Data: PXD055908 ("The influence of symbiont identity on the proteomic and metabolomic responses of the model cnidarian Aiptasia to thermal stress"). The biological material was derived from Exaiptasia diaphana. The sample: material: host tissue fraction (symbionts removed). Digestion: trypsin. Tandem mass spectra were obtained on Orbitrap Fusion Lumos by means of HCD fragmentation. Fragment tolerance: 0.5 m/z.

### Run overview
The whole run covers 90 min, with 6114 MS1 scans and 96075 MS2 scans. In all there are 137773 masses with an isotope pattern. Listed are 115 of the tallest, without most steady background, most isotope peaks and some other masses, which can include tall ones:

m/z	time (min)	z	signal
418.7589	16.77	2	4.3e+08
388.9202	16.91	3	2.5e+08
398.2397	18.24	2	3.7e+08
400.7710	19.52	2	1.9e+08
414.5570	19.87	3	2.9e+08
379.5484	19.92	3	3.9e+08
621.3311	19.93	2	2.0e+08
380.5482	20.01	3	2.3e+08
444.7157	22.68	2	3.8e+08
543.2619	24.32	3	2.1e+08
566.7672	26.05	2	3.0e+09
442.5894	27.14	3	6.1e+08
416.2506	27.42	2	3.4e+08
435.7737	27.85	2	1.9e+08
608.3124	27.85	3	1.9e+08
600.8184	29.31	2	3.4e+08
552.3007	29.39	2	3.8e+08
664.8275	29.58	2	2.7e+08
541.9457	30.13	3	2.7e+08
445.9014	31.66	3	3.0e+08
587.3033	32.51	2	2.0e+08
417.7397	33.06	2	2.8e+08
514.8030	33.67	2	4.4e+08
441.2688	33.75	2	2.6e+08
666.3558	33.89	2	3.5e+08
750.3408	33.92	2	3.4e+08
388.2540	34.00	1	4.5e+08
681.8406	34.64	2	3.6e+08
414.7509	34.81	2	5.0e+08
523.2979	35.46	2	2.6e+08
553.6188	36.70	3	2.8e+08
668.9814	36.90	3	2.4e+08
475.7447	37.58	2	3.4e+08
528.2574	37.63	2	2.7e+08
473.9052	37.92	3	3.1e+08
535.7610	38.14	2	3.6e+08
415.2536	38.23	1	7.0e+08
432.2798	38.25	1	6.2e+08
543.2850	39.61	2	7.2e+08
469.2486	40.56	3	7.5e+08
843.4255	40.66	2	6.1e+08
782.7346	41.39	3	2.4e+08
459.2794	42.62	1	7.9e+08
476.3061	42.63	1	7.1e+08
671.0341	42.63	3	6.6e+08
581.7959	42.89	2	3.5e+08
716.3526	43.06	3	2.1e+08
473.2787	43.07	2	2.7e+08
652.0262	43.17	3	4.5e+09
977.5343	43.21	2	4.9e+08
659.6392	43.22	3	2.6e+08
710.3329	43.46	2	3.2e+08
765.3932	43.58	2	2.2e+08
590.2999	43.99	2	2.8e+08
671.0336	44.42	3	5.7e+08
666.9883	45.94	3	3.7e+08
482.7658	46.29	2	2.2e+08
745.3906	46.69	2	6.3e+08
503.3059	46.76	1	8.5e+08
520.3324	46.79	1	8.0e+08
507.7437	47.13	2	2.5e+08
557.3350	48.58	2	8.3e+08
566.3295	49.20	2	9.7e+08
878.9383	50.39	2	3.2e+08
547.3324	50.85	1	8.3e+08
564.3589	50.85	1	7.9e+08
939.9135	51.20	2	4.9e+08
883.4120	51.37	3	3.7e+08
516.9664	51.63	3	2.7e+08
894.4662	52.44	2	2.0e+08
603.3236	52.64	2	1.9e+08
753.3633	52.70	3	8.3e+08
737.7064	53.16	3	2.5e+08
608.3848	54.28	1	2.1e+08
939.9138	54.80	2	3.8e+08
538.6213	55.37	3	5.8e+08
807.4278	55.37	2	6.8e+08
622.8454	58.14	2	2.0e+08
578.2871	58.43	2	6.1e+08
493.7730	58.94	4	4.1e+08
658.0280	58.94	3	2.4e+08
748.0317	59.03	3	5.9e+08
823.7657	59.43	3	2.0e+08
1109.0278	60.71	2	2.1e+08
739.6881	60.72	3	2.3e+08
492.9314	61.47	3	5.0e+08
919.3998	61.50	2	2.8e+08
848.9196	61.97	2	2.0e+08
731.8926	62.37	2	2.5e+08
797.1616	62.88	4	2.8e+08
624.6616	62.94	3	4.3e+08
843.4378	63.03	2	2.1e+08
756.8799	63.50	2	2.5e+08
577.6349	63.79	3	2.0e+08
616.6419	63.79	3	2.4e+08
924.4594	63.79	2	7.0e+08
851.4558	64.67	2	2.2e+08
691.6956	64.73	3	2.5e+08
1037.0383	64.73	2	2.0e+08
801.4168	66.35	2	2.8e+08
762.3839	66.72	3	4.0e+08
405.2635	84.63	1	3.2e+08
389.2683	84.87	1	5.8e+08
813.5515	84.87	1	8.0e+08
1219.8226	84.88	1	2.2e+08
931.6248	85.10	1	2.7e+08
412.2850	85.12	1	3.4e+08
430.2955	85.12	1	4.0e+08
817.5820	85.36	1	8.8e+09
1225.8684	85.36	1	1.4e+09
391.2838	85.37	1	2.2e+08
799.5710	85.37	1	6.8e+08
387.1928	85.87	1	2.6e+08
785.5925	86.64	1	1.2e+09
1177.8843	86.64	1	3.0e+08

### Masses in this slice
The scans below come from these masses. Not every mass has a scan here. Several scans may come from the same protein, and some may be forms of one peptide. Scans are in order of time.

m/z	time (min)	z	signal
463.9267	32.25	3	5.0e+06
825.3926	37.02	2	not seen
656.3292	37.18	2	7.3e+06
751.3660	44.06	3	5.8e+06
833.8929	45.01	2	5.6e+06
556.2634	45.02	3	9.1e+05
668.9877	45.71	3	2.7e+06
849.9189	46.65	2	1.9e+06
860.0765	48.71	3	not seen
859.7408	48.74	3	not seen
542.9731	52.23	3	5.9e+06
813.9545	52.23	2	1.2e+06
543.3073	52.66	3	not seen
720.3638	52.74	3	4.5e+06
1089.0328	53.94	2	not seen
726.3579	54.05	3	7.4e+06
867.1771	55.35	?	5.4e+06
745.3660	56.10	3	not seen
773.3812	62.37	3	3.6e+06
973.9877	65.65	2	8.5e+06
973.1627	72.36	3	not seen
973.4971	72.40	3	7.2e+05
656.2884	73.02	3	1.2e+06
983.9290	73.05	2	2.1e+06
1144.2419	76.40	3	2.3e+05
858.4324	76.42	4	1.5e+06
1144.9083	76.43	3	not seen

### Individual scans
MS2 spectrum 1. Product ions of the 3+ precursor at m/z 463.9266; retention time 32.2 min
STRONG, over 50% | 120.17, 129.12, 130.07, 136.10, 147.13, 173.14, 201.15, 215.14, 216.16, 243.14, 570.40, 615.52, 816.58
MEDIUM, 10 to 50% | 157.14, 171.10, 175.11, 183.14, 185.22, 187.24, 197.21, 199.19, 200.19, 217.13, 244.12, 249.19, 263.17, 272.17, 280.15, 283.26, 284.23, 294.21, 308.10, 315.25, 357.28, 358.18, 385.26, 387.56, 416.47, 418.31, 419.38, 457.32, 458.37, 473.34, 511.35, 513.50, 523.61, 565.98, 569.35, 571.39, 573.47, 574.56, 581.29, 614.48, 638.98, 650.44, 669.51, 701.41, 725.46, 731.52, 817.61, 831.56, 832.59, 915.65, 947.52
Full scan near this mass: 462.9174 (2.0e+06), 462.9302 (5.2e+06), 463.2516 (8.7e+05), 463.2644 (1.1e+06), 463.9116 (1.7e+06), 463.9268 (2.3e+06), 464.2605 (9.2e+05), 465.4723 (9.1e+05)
Top candidate: VC[+57.0215]SQVFVGKIPR
Confidence: 99%
Source protein: RRM domain-containing protein (A0A913Y457)
Peaks accounted for: 175.11 is y1 | 272.17 is y2 | 385.26 is y3 | 513.50 is y4 | 570.40 is y5 | 669.51 is y6 | 816.58 is y7 | 915.65 is y8 | 565.98 is y10²⁺ | 157.14 is y1-H2O | 120.17 is immonium F | 571.39 is y5 13C | 817.61 is y7 13C

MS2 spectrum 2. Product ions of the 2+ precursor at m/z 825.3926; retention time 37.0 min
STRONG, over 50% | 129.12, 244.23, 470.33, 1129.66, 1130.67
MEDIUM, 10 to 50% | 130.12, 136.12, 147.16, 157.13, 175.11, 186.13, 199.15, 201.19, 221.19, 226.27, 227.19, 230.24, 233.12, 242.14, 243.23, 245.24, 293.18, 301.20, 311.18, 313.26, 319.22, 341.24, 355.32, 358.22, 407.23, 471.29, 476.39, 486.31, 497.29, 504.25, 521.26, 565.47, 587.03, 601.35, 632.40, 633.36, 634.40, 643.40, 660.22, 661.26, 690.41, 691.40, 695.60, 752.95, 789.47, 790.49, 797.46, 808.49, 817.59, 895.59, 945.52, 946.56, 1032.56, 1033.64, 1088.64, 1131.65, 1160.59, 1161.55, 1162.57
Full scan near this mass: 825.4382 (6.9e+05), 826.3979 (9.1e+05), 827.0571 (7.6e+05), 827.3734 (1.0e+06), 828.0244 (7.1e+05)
Top candidate: YGADNPSGVVGYPEPK
Confidence: 99%
Source protein: RRM domain-containing protein (A0A913Y457)
Peaks accounted for: 147.16 is y1 | 244.23 is y2 | 470.33 is y4 | 633.36 is y5 | 690.41 is y6 | 789.47 is y7 | 945.52 is y9 | 1032.56 is y10 | 1129.66 is y11 | 565.47 is y11²⁺ | 221.19 is b2 | 407.23 is b4 | 521.26 is b5 | 129.12 is y1-H2O | 226.27 is y2-H2O | 504.25 is b5-NH3 | 601.35 is b6-NH3 | 1162.57 is b12-H2O | 471.29 is y4 13C | 691.40 is y6 13C | 790.49 is y7 13C | 946.56 is y9 13C | 1130.67 is y11 13C

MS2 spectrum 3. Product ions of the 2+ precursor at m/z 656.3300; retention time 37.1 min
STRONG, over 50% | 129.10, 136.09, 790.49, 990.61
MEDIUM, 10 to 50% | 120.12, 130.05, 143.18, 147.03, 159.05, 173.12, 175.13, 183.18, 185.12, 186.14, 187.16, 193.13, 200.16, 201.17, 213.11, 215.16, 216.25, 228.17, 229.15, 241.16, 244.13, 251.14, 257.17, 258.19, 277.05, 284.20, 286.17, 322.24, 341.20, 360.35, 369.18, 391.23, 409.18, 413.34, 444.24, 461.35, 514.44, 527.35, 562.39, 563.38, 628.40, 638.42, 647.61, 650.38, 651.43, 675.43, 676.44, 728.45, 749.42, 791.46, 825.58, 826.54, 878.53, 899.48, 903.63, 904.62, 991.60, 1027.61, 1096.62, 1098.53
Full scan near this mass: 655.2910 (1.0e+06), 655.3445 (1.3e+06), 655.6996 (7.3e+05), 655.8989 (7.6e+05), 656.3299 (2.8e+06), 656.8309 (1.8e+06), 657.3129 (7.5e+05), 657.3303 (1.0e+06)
Top candidate: TGYSLDITTGQR
Confidence: 99%
Source protein: RRM domain-containing protein (A0A913Y457)
Peaks accounted for: 175.13 is y1 | 360.35 is y3 | 461.35 is y4 | 562.39 is y5 | 675.43 is y6 | 790.49 is y7 | 903.63 is y8 | 990.61 is y9 | 159.05 is b2 | 322.24 is b3 | 409.18 is b4 | 391.23 is b4-H2O | 647.61 is parent-H2O²⁺ | 136.09 is immonium Y | 563.38 is y5 13C | 676.44 is y6 13C | 791.46 is y7 13C | 904.62 is y8 13C | 991.60 is y9 13C

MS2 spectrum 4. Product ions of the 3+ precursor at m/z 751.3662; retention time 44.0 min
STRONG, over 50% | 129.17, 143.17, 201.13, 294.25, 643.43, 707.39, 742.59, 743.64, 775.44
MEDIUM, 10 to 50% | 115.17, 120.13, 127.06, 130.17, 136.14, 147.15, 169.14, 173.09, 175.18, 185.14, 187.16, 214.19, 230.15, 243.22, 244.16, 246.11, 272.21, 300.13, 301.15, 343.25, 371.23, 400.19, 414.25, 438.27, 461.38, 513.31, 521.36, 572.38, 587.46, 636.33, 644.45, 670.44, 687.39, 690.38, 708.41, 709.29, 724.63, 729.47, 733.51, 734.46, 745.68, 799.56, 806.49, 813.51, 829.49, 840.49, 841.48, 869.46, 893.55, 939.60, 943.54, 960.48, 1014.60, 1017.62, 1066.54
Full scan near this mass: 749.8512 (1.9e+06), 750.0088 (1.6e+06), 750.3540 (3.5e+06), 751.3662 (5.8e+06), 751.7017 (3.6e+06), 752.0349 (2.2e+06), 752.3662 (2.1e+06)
Top candidate: AAAEVNKEFGLDNSVADNIM[+15.9949]K
Confidence: 99%
Source protein: fumarate hydratase (A0A913XL91)
Peaks accounted for: 147.15 is y1 | 294.25 is y2 | 521.36 is y4 | 636.33 is y5 | 707.39 is y6 | 806.49 is y7 | 893.55 is y8 | 143.17 is b2 | 214.19 is b3 | 343.25 is b4 | 813.51 is b8 | 960.48 is b9 | 1017.62 is b10 | 129.17 is y1-H2O | 690.38 is y6-NH3 | 943.54 is b9-NH3 | 115.17 is a2 | 745.68 is parent-H2O³⁺ | 120.13 is immonium F | 708.41 is y6 13C

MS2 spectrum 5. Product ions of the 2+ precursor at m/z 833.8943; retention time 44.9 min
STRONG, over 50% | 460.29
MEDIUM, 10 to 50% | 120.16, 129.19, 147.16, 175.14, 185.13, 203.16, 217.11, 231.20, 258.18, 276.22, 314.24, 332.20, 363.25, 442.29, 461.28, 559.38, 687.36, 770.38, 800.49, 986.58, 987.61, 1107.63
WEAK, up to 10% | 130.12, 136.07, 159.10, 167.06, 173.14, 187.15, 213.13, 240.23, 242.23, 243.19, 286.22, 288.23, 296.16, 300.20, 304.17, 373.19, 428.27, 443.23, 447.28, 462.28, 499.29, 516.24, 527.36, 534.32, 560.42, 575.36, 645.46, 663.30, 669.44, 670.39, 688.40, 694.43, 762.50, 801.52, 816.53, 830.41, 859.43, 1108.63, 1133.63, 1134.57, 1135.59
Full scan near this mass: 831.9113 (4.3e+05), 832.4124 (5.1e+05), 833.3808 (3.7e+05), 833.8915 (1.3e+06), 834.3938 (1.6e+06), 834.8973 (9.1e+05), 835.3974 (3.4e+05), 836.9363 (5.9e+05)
Top candidate: TETDSFGEIQVPSEK
Confidence: 99%
Source protein: fumarate hydratase (A0A913XL91)
Peaks accounted for: 147.16 is y1 | 276.22 is y2 | 363.25 is y3 | 460.29 is y4 | 559.38 is y5 | 687.36 is y6 | 800.49 is y7 | 986.58 is y9 | 1133.63 is y10 | 231.20 is b2 | 332.20 is b3 | 447.28 is b4 | 534.32 is b5 | 129.19 is y1-H2O | 258.18 is y2-H2O | 442.29 is y4-H2O | 669.44 is y6-H2O | 213.13 is b2-H2O | 314.24 is b3-H2O | 516.24 is b5-H2O | 663.30 is b6-H2O | 203.16 is a2 | 304.17 is a3 | 120.16 is immonium F | 461.28 is y4 13C | 560.42 is y5 13C | 801.52 is y7 13C | 987.61 is y9 13C | 1134.57 is y10 13C

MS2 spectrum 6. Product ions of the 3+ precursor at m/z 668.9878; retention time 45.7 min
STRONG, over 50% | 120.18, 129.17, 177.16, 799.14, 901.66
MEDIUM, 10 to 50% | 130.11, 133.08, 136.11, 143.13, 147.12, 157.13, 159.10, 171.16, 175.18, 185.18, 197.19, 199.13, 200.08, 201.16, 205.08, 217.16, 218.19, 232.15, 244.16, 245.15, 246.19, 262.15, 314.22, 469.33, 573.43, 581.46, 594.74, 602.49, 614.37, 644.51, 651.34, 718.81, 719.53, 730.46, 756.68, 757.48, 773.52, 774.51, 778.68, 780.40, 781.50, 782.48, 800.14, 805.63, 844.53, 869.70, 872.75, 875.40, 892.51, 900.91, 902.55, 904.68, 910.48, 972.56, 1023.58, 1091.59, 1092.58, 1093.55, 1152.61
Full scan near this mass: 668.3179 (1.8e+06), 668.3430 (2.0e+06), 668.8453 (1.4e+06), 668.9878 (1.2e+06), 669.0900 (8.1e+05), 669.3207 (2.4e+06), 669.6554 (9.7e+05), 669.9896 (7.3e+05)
Top candidate: GFGFC[+57.0215]TFTDKAEAQQAVK
Confidence: 99%
Source protein: RRM domain-containing protein (A0A913Y457)
Peaks accounted for: 147.12 is y1 | 159.10 is y3²⁺ | 573.43 is y5 | 644.51 is y6 | 773.52 is y7 | 844.53 is y8 | 972.56 is y9 | 594.74 is y11²⁺ | 718.81 is y13²⁺ | 799.14 is y14²⁺ | 872.75 is y15²⁺ | 900.91 is y16²⁺ | 205.08 is b2 | 262.15 is b3 | 581.46 is b10²⁺ | 129.17 is y1-H2O | 244.16 is b3-H2O | 177.16 is a2 | 120.18 is immonium F

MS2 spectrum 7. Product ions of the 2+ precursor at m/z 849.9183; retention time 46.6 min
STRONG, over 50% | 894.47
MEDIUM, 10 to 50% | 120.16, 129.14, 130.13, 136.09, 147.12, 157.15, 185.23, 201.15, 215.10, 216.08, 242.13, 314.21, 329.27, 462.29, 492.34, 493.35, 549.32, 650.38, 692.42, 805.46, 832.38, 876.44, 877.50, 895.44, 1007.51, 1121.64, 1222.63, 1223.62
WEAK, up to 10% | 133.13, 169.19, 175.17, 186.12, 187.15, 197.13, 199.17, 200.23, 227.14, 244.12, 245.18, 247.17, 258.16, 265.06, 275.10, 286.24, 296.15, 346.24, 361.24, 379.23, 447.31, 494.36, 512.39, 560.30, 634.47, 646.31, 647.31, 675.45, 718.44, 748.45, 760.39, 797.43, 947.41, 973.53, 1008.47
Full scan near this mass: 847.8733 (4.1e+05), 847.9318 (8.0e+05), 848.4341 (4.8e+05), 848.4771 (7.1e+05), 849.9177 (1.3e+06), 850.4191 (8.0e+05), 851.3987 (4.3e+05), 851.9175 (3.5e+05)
Top candidate: IAEYTNLPFTSNSNK
Confidence: 99%
Source protein: fumarate hydratase (A0A913XL91)
Peaks accounted for: 147.12 is y1 | 462.29 is y4 | 549.32 is y5 | 650.38 is y6 | 797.43 is y7 | 894.47 is y8 | 1007.51 is y9 | 1121.64 is y10 | 1222.63 is y11 | 185.23 is b2 | 314.21 is b3 | 692.42 is b6 | 805.46 is b7 | 129.14 is y1-H2O | 876.44 is y8-H2O | 296.15 is b3-H2O | 560.30 is b5-H2O | 157.15 is a2 | 286.24 is a3 | 120.16 is immonium F | 136.09 is immonium Y | 895.44 is y8 13C | 1008.47 is y9 13C | 1223.62 is y11 13C

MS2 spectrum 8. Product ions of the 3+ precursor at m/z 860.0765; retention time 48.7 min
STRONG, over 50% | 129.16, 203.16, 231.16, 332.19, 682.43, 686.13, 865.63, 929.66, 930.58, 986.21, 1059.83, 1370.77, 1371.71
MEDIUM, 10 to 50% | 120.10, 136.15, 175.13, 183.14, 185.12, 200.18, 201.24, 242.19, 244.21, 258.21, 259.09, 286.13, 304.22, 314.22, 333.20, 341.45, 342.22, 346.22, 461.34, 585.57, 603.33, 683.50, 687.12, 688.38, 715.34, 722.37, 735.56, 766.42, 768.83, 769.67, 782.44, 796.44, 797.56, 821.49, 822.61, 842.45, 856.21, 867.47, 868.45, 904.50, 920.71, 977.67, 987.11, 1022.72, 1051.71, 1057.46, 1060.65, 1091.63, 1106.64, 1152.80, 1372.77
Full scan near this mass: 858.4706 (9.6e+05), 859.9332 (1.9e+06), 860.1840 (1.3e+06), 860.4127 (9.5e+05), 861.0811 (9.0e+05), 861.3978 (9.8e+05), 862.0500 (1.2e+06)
Top candidate: TETDSFGEIQVPSEKYYGAQTAR with an M+1 precursor
Confidence: 99%
Source protein: fumarate hydratase (A0A913XL91)
Peaks accounted for: 175.13 is y1 | 603.33 is y6 | 766.42 is y7 | 929.66 is y8 | 1370.77 is y12 | 686.13 is y12²⁺ | 735.56 is y13²⁺ | 856.21 is y15²⁺ | 920.71 is y16²⁺ | 1022.72 is y18²⁺ | 682.43 is y18³⁺ | 231.16 is b2 | 332.19 is b3 | 341.45 is b6²⁺ | 867.47 is b8 | 314.22 is b3-H2O | 203.16 is a2 | 304.22 is a3 | 120.10 is immonium F | 136.15 is immonium Y | 868.45 is b8 13C | 930.58 is y8 13C | 1371.71 is y12 13C

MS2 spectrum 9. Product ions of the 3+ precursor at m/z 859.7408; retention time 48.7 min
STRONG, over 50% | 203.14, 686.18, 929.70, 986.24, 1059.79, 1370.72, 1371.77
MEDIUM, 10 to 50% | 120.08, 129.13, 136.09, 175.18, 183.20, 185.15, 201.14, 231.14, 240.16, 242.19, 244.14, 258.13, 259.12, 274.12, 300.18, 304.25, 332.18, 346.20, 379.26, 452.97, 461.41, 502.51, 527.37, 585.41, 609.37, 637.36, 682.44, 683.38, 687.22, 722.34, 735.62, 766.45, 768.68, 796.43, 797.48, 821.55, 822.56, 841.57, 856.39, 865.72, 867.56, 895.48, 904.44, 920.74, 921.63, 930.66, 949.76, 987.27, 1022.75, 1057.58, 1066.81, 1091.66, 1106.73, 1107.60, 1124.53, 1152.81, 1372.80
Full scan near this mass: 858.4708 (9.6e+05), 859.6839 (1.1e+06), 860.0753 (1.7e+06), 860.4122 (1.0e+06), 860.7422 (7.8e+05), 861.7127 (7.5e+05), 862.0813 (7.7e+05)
Compared with scan 5, the neutral mass is about 910.43 Da heavier. The peaks in common include that scan's b2 and b3. Shifted by that mass: scan 5's y1 to 1057.58 (y9 here), y4 to 1370.72 (y12 here).
Top candidate: TETDSFGEIQVPSEKYYGAQTAR
Confidence: 99%
Source protein: fumarate hydratase (A0A913XL91)
Peaks accounted for: 175.18 is y1 | 766.45 is y7 | 1057.58 is y9 | 637.36 is y11²⁺ | 1370.72 is y12 | 686.18 is y12²⁺ | 735.62 is y13²⁺ | 856.39 is y15²⁺ | 920.74 is y16²⁺ | 1022.75 is y18²⁺ | 682.44 is y18³⁺ | 231.14 is b2 | 332.18 is b3 | 203.14 is a2 | 304.25 is a3 | 120.08 is immonium F | 136.09 is immonium Y | 1371.77 is y12 13C

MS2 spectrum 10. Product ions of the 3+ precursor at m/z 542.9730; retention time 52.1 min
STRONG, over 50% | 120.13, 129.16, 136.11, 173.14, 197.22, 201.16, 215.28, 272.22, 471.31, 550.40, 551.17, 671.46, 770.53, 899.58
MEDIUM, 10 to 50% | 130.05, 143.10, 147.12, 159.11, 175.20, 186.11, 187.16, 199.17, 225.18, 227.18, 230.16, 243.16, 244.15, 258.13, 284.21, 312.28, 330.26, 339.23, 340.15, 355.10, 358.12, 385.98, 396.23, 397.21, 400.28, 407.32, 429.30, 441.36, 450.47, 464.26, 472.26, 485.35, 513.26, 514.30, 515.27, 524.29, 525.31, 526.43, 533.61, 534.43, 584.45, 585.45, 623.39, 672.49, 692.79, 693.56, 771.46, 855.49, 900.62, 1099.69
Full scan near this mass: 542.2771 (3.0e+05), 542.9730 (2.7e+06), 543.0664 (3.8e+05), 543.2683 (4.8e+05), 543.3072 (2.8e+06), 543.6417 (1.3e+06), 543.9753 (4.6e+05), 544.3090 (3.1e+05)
Top candidate: ELDGISIEVSLAKPR
Confidence: 99%
Source protein: RRM domain-containing protein (A0A913Y457)
Peaks accounted for: 175.20 is y1 | 272.22 is y2 | 400.28 is y3 | 471.31 is y4 | 584.45 is y5 | 671.46 is y6 | 770.53 is y7 | 385.98 is y7²⁺ | 899.58 is y8 | 450.47 is y8²⁺ | 1099.69 is y10 | 550.40 is y10²⁺ | 692.79 is y13²⁺ | 243.16 is b2 | 358.12 is b3 | 429.30 is b8²⁺ | 225.18 is b2-H2O | 340.15 is b3-H2O | 397.21 is b4-H2O | 513.26 is b10-H2O²⁺ | 330.26 is a3 | 672.49 is y6 13C | 771.46 is y7 13C | 900.62 is y8 13C

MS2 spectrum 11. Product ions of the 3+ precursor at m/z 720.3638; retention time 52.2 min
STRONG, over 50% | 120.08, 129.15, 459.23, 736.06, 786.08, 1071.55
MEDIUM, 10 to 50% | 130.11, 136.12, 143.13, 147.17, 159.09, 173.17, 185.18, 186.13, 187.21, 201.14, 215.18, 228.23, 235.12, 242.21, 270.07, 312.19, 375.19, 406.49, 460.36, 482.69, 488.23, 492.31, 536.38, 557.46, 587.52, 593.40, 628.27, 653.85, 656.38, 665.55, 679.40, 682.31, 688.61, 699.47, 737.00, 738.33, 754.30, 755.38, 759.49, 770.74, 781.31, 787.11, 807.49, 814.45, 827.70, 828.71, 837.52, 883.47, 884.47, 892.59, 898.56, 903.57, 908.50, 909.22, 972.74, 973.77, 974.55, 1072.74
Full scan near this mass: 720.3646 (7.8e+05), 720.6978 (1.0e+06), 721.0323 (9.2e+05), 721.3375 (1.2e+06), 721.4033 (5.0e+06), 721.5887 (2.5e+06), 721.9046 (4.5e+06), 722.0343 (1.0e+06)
Top candidate: ESLM[+15.9949]LVTALNPHVGYDNAAK
Confidence: 90%
Source protein: fumarate hydratase (A0A913XL91)
Peaks accounted for: 147.17 is y1 | 738.33 is y7 | 837.52 is y8 | 1071.55 is y10 | 536.38 is y10²⁺ | 736.06 is y14²⁺ | 129.15 is y1-H2O | 201.14 is y2-NH3 | 312.19 is b3-H2O | 459.23 is b4-H2O | 593.40 is y11²⁺ or b11²⁺ | 974.55 is y9 or b9 | 136.12 is immonium Y | 460.36 is b4-H2O 13C | 1072.74 is y10 13C

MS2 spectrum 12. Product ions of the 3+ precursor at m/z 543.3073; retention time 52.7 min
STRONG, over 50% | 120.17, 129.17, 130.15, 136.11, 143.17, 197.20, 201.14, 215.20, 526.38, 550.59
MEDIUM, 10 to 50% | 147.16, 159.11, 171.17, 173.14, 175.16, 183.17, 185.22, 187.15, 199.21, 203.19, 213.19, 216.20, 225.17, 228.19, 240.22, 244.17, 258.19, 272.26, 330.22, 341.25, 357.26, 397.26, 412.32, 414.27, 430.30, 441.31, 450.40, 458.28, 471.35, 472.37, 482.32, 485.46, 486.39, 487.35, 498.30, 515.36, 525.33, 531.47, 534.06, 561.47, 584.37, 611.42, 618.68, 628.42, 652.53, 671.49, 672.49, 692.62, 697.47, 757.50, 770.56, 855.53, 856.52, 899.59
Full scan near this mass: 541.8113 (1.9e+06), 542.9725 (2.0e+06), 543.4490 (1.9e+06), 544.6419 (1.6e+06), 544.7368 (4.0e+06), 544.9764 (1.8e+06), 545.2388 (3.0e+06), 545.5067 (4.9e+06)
Top candidate: ELDGISIEVSLAKPR with an M+1 precursor
Confidence: 99%
Source protein: RRM domain-containing protein (A0A913Y457)
Peaks accounted for: 175.16 is y1 | 272.26 is y2 | 471.35 is y4 | 584.37 is y5 | 671.49 is y6 | 770.56 is y7 | 899.59 is y8 | 450.40 is y8²⁺ | 550.59 is y10²⁺ | 441.31 is y8-H2O²⁺ | 225.17 is b2-H2O | 397.26 is b4-H2O | 215.20 is a2 | 330.22 is a3

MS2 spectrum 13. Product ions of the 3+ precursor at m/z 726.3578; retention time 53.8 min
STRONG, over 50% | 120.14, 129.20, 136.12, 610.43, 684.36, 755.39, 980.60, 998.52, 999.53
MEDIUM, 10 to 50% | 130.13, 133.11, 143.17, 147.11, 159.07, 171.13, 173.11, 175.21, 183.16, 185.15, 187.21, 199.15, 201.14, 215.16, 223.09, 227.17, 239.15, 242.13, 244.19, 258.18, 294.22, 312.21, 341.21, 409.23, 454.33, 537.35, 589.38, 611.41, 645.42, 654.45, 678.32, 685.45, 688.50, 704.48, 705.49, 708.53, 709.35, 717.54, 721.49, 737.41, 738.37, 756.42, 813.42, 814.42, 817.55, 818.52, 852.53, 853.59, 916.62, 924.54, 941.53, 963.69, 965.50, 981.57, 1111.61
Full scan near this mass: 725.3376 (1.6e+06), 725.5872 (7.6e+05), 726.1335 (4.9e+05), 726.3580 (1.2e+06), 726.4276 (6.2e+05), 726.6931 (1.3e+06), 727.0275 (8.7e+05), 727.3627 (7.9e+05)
Top candidate: THTQDATPLTLGQEFGAYAR
Confidence: 99%
Source protein: fumarate hydratase (A0A913XL91)
Peaks accounted for: 175.21 is y1 | 409.23 is y3 | 537.35 is y5 | 684.36 is y6 | 813.42 is y7 | 941.53 is y8 | 998.52 is y9 | 1111.61 is y10 | 239.15 is b2 | 755.39 is b7 | 852.53 is b8 | 965.50 is b9 | 737.41 is b7-H2O | 312.21 is a3 | 654.45 is b6 or y12-H2O²⁺ | 120.14 is immonium F | 136.12 is immonium Y | 685.45 is y6 13C | 756.42 is b7 13C | 999.53 is y9 13C

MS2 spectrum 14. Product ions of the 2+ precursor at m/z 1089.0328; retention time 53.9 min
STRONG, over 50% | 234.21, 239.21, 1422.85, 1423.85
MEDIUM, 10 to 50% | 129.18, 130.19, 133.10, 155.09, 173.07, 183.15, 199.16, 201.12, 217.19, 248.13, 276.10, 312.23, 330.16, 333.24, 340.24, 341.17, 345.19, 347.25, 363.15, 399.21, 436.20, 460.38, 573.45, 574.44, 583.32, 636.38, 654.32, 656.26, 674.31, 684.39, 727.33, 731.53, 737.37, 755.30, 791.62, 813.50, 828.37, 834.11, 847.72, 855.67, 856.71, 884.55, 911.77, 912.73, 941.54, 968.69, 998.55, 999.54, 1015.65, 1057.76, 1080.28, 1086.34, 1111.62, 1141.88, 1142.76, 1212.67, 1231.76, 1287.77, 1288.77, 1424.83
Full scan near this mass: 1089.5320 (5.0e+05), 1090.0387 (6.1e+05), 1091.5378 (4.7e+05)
Same neutral mass as scan 13, in a different charge state and at about the same time. The peaks in common include that scan's b2, b7, y6, y7, y8, y9 and y10.
Top candidate: THTQDATPLTLGQEFGAYAR
Confidence: 99%
Source protein: fumarate hydratase (A0A913XL91)
Peaks accounted for: 684.39 is y6 | 813.50 is y7 | 941.54 is y8 | 998.55 is y9 | 1111.62 is y10 | 1212.67 is y11 | 1422.85 is y13 | 855.67 is y16²⁺ | 239.21 is b2 | 340.24 is b3 | 583.32 is b5 | 654.32 is b6 | 755.30 is b7 | 636.38 is b6-H2O | 737.37 is b7-H2O | 312.23 is a3 | 727.33 is a7 | 1080.28 is parent-H2O²⁺ | 999.54 is y9 13C | 1423.85 is y13 13C

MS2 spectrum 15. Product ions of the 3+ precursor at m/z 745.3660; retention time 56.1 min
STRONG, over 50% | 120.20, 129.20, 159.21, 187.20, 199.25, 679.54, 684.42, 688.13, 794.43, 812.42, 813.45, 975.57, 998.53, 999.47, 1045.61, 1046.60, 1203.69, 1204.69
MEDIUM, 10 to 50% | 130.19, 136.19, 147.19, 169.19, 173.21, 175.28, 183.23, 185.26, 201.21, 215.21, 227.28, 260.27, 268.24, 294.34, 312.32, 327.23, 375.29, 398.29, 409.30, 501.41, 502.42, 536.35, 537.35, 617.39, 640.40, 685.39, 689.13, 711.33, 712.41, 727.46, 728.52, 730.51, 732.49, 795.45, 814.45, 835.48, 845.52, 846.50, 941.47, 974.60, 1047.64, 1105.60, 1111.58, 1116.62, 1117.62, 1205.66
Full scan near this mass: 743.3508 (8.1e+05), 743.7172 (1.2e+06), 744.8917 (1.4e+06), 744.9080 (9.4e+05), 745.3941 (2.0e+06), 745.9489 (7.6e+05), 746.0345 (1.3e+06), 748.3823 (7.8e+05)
Relative to scan 13, the neutral mass is about 57.02 Da heavier. The peaks in common include scan 13's y1, y3, y5, y6, y7, y8, y9 and y10. Moved by the same mass: scan 13's b7 to 812.42.
Top candidate: [+57.0215]-THTQDATPLTLGQEFGAYAR
Confidence: 80%
Could also be: TH[+57.0215]TQDATPLTLGQEFGAYAR (prob. 5%)
Source protein: fumarate hydratase (A0A913XL91)
Fragments explained for the leading candidate: 175.28 is y1 | 409.30 is y3 | 537.35 is y5 | 684.42 is y6 | 813.45 is y7 | 941.47 is y8 | 998.53 is y9 | 1111.58 is y10 | 159.21 is b1 | 199.25 is b3²⁺ | 640.40 is b5 | 711.33 is b6 | 812.42 is b7 | 794.43 is b7-H2O | 268.24 is a2 | 120.20 is immonium F | 136.19 is immonium Y | 712.41 is b6 13C | 795.45 is b7-H2O 13C | 814.45 is y7 13C | 999.47 is y9 13C

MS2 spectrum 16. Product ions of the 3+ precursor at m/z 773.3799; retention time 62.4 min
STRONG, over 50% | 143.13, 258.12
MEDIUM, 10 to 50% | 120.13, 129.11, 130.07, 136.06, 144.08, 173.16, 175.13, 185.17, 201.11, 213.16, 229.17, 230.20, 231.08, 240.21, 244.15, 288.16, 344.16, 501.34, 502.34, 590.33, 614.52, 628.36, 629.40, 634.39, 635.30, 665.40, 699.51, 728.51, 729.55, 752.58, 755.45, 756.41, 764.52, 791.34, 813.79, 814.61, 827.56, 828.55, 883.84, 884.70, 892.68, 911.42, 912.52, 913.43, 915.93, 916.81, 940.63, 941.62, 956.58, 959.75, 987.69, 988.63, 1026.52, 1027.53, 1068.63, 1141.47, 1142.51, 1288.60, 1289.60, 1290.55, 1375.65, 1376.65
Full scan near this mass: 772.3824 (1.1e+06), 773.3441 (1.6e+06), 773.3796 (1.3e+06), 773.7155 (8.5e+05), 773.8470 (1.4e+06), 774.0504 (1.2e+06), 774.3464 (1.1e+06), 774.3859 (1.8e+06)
Top candidate: [+42.0106]-ADDGSGM[+15.9949]TEEAQKLVNIGVGLR
Confidence: 99%
Source protein: RRM domain-containing protein (A0A913Y457)
Peaks accounted for: 175.13 is y1 | 288.16 is y2 | 501.34 is y5 | 614.52 is y6 | 728.51 is y7 | 827.56 is y8 | 940.63 is y9 | 1068.63 is y10 | 634.39 is y12²⁺ | 915.93 is y17²⁺ | 959.75 is y18²⁺ | 229.17 is b2 | 344.16 is b3 | 987.69 is b19²⁺ | 201.11 is a2 | 729.55 is y7 13C | 828.55 is y8 13C | 941.62 is y9 13C

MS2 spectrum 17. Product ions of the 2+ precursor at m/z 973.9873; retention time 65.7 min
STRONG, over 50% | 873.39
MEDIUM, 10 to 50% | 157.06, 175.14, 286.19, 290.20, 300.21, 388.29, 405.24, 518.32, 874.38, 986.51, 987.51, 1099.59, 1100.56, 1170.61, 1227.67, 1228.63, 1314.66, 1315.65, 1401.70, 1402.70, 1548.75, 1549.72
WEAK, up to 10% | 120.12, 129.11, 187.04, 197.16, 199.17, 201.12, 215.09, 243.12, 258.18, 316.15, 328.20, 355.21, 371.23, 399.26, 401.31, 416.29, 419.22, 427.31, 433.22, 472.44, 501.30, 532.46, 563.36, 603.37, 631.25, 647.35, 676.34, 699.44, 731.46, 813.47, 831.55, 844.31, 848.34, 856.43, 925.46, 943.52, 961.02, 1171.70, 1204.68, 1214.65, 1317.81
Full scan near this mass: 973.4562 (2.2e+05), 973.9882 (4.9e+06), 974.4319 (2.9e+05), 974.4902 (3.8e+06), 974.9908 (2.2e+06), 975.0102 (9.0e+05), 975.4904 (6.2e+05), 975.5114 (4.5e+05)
Top candidate: VGEIFSSGALLPEELDDR
Confidence: 99%
Source protein: RRM domain-containing protein (A0A913Y457)
Peaks accounted for: 175.14 is y1 | 290.20 is y2 | 405.24 is y3 | 518.32 is y4 | 647.35 is y5 | 873.39 is y7 | 986.51 is y8 | 1099.59 is y9 | 1170.61 is y10 | 1227.67 is y11 | 1314.66 is y12 | 1401.70 is y13 | 1548.75 is y14 | 157.06 is b2 | 286.19 is b3 | 399.26 is b4 | 848.34 is b9 | 1171.70 is b12 | 501.30 is y4-NH3 | 856.43 is y7-NH3 | 943.52 is b10-H2O | 129.11 is a2 | 258.18 is a3 | 371.23 is a4 | 120.12 is immonium F | 874.38 is y7 13C | 987.51 is y8 13C | 1100.56 is y9 13C | 1228.63 is y11 13C | 1315.65 is y12 13C | 1402.70 is y13 13C | 1549.72 is y14 13C

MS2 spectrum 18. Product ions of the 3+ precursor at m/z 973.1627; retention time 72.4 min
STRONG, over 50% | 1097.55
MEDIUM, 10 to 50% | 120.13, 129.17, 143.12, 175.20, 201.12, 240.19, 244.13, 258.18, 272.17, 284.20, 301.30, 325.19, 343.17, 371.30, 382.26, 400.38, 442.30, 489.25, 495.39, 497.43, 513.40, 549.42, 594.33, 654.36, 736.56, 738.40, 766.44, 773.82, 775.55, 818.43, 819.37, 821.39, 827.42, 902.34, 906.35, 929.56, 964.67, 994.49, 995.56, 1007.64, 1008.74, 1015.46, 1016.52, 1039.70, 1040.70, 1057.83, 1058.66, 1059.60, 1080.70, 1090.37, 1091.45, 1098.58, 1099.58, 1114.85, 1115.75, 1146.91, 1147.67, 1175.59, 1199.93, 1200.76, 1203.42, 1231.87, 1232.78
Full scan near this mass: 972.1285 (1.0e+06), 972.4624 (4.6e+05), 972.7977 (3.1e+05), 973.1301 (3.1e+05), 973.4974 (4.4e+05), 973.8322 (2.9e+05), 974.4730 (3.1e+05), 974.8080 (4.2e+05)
Top candidate: AAISLGILTSEQFDQWVRPEDM[+15.9949]LGPK
Confidence: 99%
Source protein: fumarate hydratase (A0A913XL91)
Peaks accounted for: 244.13 is y2 | 301.30 is y3 | 902.34 is y8 | 1058.66 is y9 | 736.56 is y12²⁺ | 1039.70 is y17²⁺ | 1090.37 is y18²⁺ | 1146.91 is y19²⁺ | 1203.42 is y20²⁺ | 1231.87 is y21²⁺ | 143.12 is b2 | 343.17 is b4 | 513.40 is b6 | 1008.74 is b18²⁺ | 284.20 is y3-NH3 | 325.19 is b4-H2O | 495.39 is b6-H2O | 120.13 is immonium F | 1059.60 is y9 13C

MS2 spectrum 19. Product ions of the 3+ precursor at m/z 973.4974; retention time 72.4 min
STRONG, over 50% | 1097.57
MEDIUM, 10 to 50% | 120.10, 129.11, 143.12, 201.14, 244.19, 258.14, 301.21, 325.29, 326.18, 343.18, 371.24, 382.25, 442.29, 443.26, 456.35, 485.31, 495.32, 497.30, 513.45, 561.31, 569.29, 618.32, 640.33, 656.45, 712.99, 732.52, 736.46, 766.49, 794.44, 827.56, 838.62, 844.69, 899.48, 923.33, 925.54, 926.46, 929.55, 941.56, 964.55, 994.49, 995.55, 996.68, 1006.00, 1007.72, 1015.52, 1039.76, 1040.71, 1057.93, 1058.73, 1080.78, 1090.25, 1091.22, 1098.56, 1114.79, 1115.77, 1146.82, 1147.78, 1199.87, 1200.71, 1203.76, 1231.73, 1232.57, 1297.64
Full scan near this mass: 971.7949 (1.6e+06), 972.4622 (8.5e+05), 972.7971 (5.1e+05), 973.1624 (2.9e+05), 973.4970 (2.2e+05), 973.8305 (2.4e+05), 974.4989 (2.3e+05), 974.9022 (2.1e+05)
Top candidate: AAISLGILTSEQFDQWVRPEDM[+15.9949]LGPK with an M+1 precursor
Confidence: 99%
Source protein: fumarate hydratase (A0A913XL91)
Peaks accounted for: 244.19 is y2 | 301.21 is y3 | 561.31 is y5 | 1058.73 is y9 | 736.46 is y12²⁺ | 1039.76 is y17²⁺ | 1090.25 is y18²⁺ | 1146.82 is y19²⁺ | 1231.73 is y21²⁺ | 143.12 is b2 | 343.18 is b4 | 456.35 is b5 | 513.45 is b6 | 129.11 is y1-H2O | 325.29 is b4-H2O | 495.32 is b6-H2O | 485.31 is a6 | 120.10 is immonium F

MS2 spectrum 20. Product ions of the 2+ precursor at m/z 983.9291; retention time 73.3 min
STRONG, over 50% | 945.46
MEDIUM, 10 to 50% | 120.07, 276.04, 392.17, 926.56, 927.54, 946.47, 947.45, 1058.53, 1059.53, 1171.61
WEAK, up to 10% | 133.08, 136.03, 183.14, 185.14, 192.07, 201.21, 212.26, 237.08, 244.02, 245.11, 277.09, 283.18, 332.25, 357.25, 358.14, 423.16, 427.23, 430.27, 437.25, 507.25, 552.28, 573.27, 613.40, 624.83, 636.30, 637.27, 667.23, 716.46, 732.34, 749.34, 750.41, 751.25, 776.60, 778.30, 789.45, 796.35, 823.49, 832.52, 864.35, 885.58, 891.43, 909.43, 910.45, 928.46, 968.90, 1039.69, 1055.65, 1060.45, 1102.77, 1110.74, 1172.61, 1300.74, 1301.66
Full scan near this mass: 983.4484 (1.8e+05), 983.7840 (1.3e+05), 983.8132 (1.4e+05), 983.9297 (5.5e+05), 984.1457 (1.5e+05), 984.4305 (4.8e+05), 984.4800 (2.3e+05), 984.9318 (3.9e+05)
Top candidate: DC[+57.0215]FEDELIPVLEDC[+57.0215]GR
Confidence: 99%
Source protein: RRM domain-containing protein (A0A913Y457)
Peaks accounted for: 392.17 is y3 | 507.25 is y4 | 636.30 is y5 | 749.34 is y6 | 945.46 is y8 | 1058.53 is y9 | 1171.61 is y10 | 1300.74 is y11 | 926.56 is y15²⁺ | 276.04 is b2 | 423.16 is b3 | 552.28 is b4 | 667.23 is b5 | 796.35 is b6 | 909.43 is b7 | 732.34 is y6-NH3 | 778.30 is b6-H2O | 891.43 is b7-H2O | 120.07 is immonium F | 637.27 is y5 13C | 910.45 is b7 13C | 946.47 is y8 13C | 1059.53 is y9 13C | 1172.61 is y10 13C

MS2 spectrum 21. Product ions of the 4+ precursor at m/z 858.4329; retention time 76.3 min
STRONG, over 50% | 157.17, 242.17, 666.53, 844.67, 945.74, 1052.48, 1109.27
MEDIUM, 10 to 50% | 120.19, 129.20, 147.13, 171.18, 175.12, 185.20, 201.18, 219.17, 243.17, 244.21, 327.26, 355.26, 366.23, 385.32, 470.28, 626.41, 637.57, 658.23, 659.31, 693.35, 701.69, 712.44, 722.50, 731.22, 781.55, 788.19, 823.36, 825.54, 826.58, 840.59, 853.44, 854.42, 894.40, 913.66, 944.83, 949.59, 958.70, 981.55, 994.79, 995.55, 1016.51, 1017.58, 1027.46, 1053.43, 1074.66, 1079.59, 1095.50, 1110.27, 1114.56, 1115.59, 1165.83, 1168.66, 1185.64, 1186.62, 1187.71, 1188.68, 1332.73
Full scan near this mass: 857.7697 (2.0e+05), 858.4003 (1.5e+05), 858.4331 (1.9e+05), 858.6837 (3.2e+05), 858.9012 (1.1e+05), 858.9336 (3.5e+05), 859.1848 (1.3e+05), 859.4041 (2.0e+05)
Top candidate: ALEALKEFNEEGALEVLNQFASSDLSHVQNK
Confidence: 99%
Source protein: RRM domain-containing protein (A0A913Y457)
Peaks accounted for: 147.13 is y1 | 712.44 is y6 | 825.54 is y7 | 1027.46 is y9 | 1114.56 is y10 | 1185.64 is y11 | 1332.73 is y12 | 731.22 is y13²⁺ | 788.19 is y14²⁺ | 844.67 is y15²⁺ | 894.40 is y16²⁺ | 958.70 is y17²⁺ | 185.20 is b2 | 385.32 is b4 | 626.41 is b6 | 1016.51 is b9 | 666.53 is b12²⁺ | 823.36 is b15²⁺ | 129.20 is y1-H2O | 1168.66 is y11-NH3 | 949.59 is y17-H2O²⁺ | 157.17 is a2 | 470.28 is y4-H2O or a5 | 120.19 is immonium F | 1115.59 is y10 13C | 1186.62 is y11 13C

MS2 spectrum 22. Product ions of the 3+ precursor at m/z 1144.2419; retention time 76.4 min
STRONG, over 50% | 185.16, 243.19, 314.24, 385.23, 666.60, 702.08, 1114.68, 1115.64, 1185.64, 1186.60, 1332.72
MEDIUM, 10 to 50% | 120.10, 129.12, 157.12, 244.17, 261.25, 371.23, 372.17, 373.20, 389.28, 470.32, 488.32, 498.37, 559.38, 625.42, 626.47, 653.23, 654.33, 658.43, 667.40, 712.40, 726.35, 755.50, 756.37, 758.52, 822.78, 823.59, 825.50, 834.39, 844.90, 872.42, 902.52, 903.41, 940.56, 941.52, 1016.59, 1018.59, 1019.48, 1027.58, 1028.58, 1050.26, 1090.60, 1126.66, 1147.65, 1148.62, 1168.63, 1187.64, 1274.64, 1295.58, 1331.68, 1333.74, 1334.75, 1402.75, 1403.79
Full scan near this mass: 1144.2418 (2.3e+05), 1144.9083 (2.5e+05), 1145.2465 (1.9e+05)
The same neutral mass as scan 21, at another charge and at about the same time. Shared peaks include that scan's b12²⁺, y6, y7, y9, y10, y11, y12 and y15²⁺.
Top candidate: ALEALKEFNEEGALEVLNQFASSDLSHVQNK
Confidence: 99%
Source protein: RRM domain-containing protein (A0A913Y457)
Peaks accounted for: 261.25 is y2 | 389.28 is y3 | 488.32 is y4 | 625.42 is y5 | 712.40 is y6 | 825.50 is y7 | 940.56 is y8 | 1027.58 is y9 | 1114.68 is y10 | 1185.64 is y11 | 1332.72 is y12 | 844.90 is y15²⁺ | 185.16 is b2 | 314.24 is b3 | 385.23 is b4 | 498.37 is b5 | 755.50 is b7 | 902.52 is b8 | 1016.59 is b9 | 1274.64 is b11 | 1331.68 is b12 | 666.60 is b12²⁺ | 1402.75 is b13 | 702.08 is b13²⁺ | 758.52 is b14²⁺ | 822.78 is b15²⁺ | 872.42 is b16²⁺ | 1050.26 is b19²⁺ | 129.12 is y1-H2O | 243.19 is y2-H2O | 371.23 is y3-H2O | 470.32 is y4-H2O | 1168.63 is y11-NH3 | 157.12 is a2 | 120.10 is immonium F | 756.37 is b7 13C | 1028.58 is y9 13C | 1115.64 is y10 13C | 1186.60 is y11 13C | 1333.74 is y12 13C

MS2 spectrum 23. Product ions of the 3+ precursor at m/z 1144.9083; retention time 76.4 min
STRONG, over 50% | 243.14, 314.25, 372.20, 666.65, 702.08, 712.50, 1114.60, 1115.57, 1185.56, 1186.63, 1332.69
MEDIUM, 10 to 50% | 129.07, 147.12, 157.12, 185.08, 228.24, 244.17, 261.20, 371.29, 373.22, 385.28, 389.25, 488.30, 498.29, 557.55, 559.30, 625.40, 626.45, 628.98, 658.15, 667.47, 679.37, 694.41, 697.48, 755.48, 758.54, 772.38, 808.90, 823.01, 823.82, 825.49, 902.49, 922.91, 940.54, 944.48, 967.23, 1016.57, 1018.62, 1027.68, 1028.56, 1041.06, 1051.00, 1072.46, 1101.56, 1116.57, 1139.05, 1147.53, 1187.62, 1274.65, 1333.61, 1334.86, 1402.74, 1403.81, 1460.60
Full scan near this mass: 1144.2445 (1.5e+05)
Top candidate: ALEALKEFNEEGALEVLNQFASSDLSHVQNK with an M+2 precursor
Confidence: 90%
Could also be: ALEALKEFNEEGALEVLN[+0.9840]QFASSDLSHVQNK with an M+1 precursor (prob. 10%)
Source protein: RRM domain-containing protein (A0A913Y457)
Fragments explained for the leading candidate: 147.12 is y1 | 261.20 is y2 | 389.25 is y3 | 488.30 is y4 | 625.40 is y5 | 712.50 is y6 | 825.49 is y7 | 940.54 is y8 | 1027.68 is y9 | 1114.60 is y10 | 1185.56 is y11 | 1332.69 is y12 | 1460.60 is y13 | 1051.00 is y19²⁺ | 185.08 is b2 | 314.25 is b3 | 385.28 is b4 | 498.29 is b5 | 626.45 is b6 | 755.48 is b7 | 902.49 is b8 | 1016.57 is b9 | 1274.65 is b11 | 1402.74 is b13 | 702.08 is b13²⁺ | 758.54 is b14²⁺ | 823.01 is b15²⁺ | 129.07 is y1-H2O | 243.14 is y2-H2O | 371.29 is y3-H2O | 628.98 is b11-H2O²⁺ | 1041.06 is b19-H2O²⁺ | 157.12 is a2 | 1186.63 is y11 13C | 1333.61 is y12 13C

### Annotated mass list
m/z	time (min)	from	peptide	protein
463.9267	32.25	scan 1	VC[+57.0215]SQVFVGKIPR	RRM domain-containing protein (A0A913Y457)
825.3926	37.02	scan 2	YGADNPSGVVGYPEPK	RRM domain-containing protein (A0A913Y457)
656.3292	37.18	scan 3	TGYSLDITTGQR	RRM domain-containing protein (A0A913Y457)
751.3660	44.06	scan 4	AAAEVNKEFGLDNSVADNIM[+15.9949]K	fumarate hydratase (A0A913XL91)
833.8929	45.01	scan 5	TETDSFGEIQVPSEK	fumarate hydratase (A0A913XL91)
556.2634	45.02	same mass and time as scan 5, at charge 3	TETDSFGEIQVPSEK	fumarate hydratase (A0A913XL91)
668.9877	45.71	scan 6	GFGFC[+57.0215]TFTDKAEAQQAVK	RRM domain-containing protein (A0A913Y457)
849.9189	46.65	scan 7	IAEYTNLPFTSNSNK	fumarate hydratase (A0A913XL91)
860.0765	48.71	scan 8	TETDSFGEIQVPSEKYYGAQTAR with an M+1 precursor	fumarate hydratase (A0A913XL91)
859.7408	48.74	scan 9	TETDSFGEIQVPSEKYYGAQTAR	fumarate hydratase (A0A913XL91)
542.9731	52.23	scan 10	ELDGISIEVSLAKPR	RRM domain-containing protein (A0A913Y457)
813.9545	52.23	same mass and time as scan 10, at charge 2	ELDGISIEVSLAKPR	RRM domain-containing protein (A0A913Y457)
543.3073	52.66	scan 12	ELDGISIEVSLAKPR with an M+1 precursor	RRM domain-containing protein (A0A913Y457)
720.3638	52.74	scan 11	ESLM[+15.9949]LVTALNPHVGYDNAAK	fumarate hydratase (A0A913XL91)
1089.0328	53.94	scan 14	THTQDATPLTLGQEFGAYAR	fumarate hydratase (A0A913XL91)
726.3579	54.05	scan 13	THTQDATPLTLGQEFGAYAR	fumarate hydratase (A0A913XL91)
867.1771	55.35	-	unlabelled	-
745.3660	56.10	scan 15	[+57.0215]-THTQDATPLTLGQEFGAYAR (site uncertain)	fumarate hydratase (A0A913XL91)
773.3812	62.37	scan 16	[+42.0106]-ADDGSGM[+15.9949]TEEAQKLVNIGVGLR	RRM domain-containing protein (A0A913Y457)
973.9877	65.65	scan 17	VGEIFSSGALLPEELDDR	RRM domain-containing protein (A0A913Y457)
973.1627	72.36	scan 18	AAISLGILTSEQFDQWVRPEDM[+15.9949]LGPK	fumarate hydratase (A0A913XL91)
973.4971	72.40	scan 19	AAISLGILTSEQFDQWVRPEDM[+15.9949]LGPK with an M+1 precursor	fumarate hydratase (A0A913XL91)
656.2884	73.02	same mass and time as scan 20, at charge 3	DC[+57.0215]FEDELIPVLEDC[+57.0215]GR	RRM domain-containing protein (A0A913Y457)
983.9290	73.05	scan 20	DC[+57.0215]FEDELIPVLEDC[+57.0215]GR	RRM domain-containing protein (A0A913Y457)
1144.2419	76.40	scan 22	ALEALKEFNEEGALEVLNQFASSDLSHVQNK	RRM domain-containing protein (A0A913Y457)
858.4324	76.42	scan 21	ALEALKEFNEEGALEVLNQFASSDLSHVQNK	RRM domain-containing protein (A0A913Y457)
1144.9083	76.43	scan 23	ALEALKEFNEEGALEVLNQFASSDLSHVQNK with an M+2 precursor	RRM domain-containing protein (A0A913Y457)

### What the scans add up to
- Scans 1, 2, 3, 6, 10, 12, 16, 17, 20, 21, 22 and 23: 9 peptides of RRM domain-containing protein (A0A913Y457). These scans cover residues 2-23, 28-76, 119-130, 151-178, 195-212, 387-401 and 577-592 of its 634 residues.
- Scans 4, 5, 7, 8, 9, 11, 13, 14, 15, 18 and 19: 7 peptides of fumarate hydratase (A0A913XL91). These scans cover residues 40-62, 90-110, 222-241, 285-299, 439-458 and 473-498 of its 498 residues.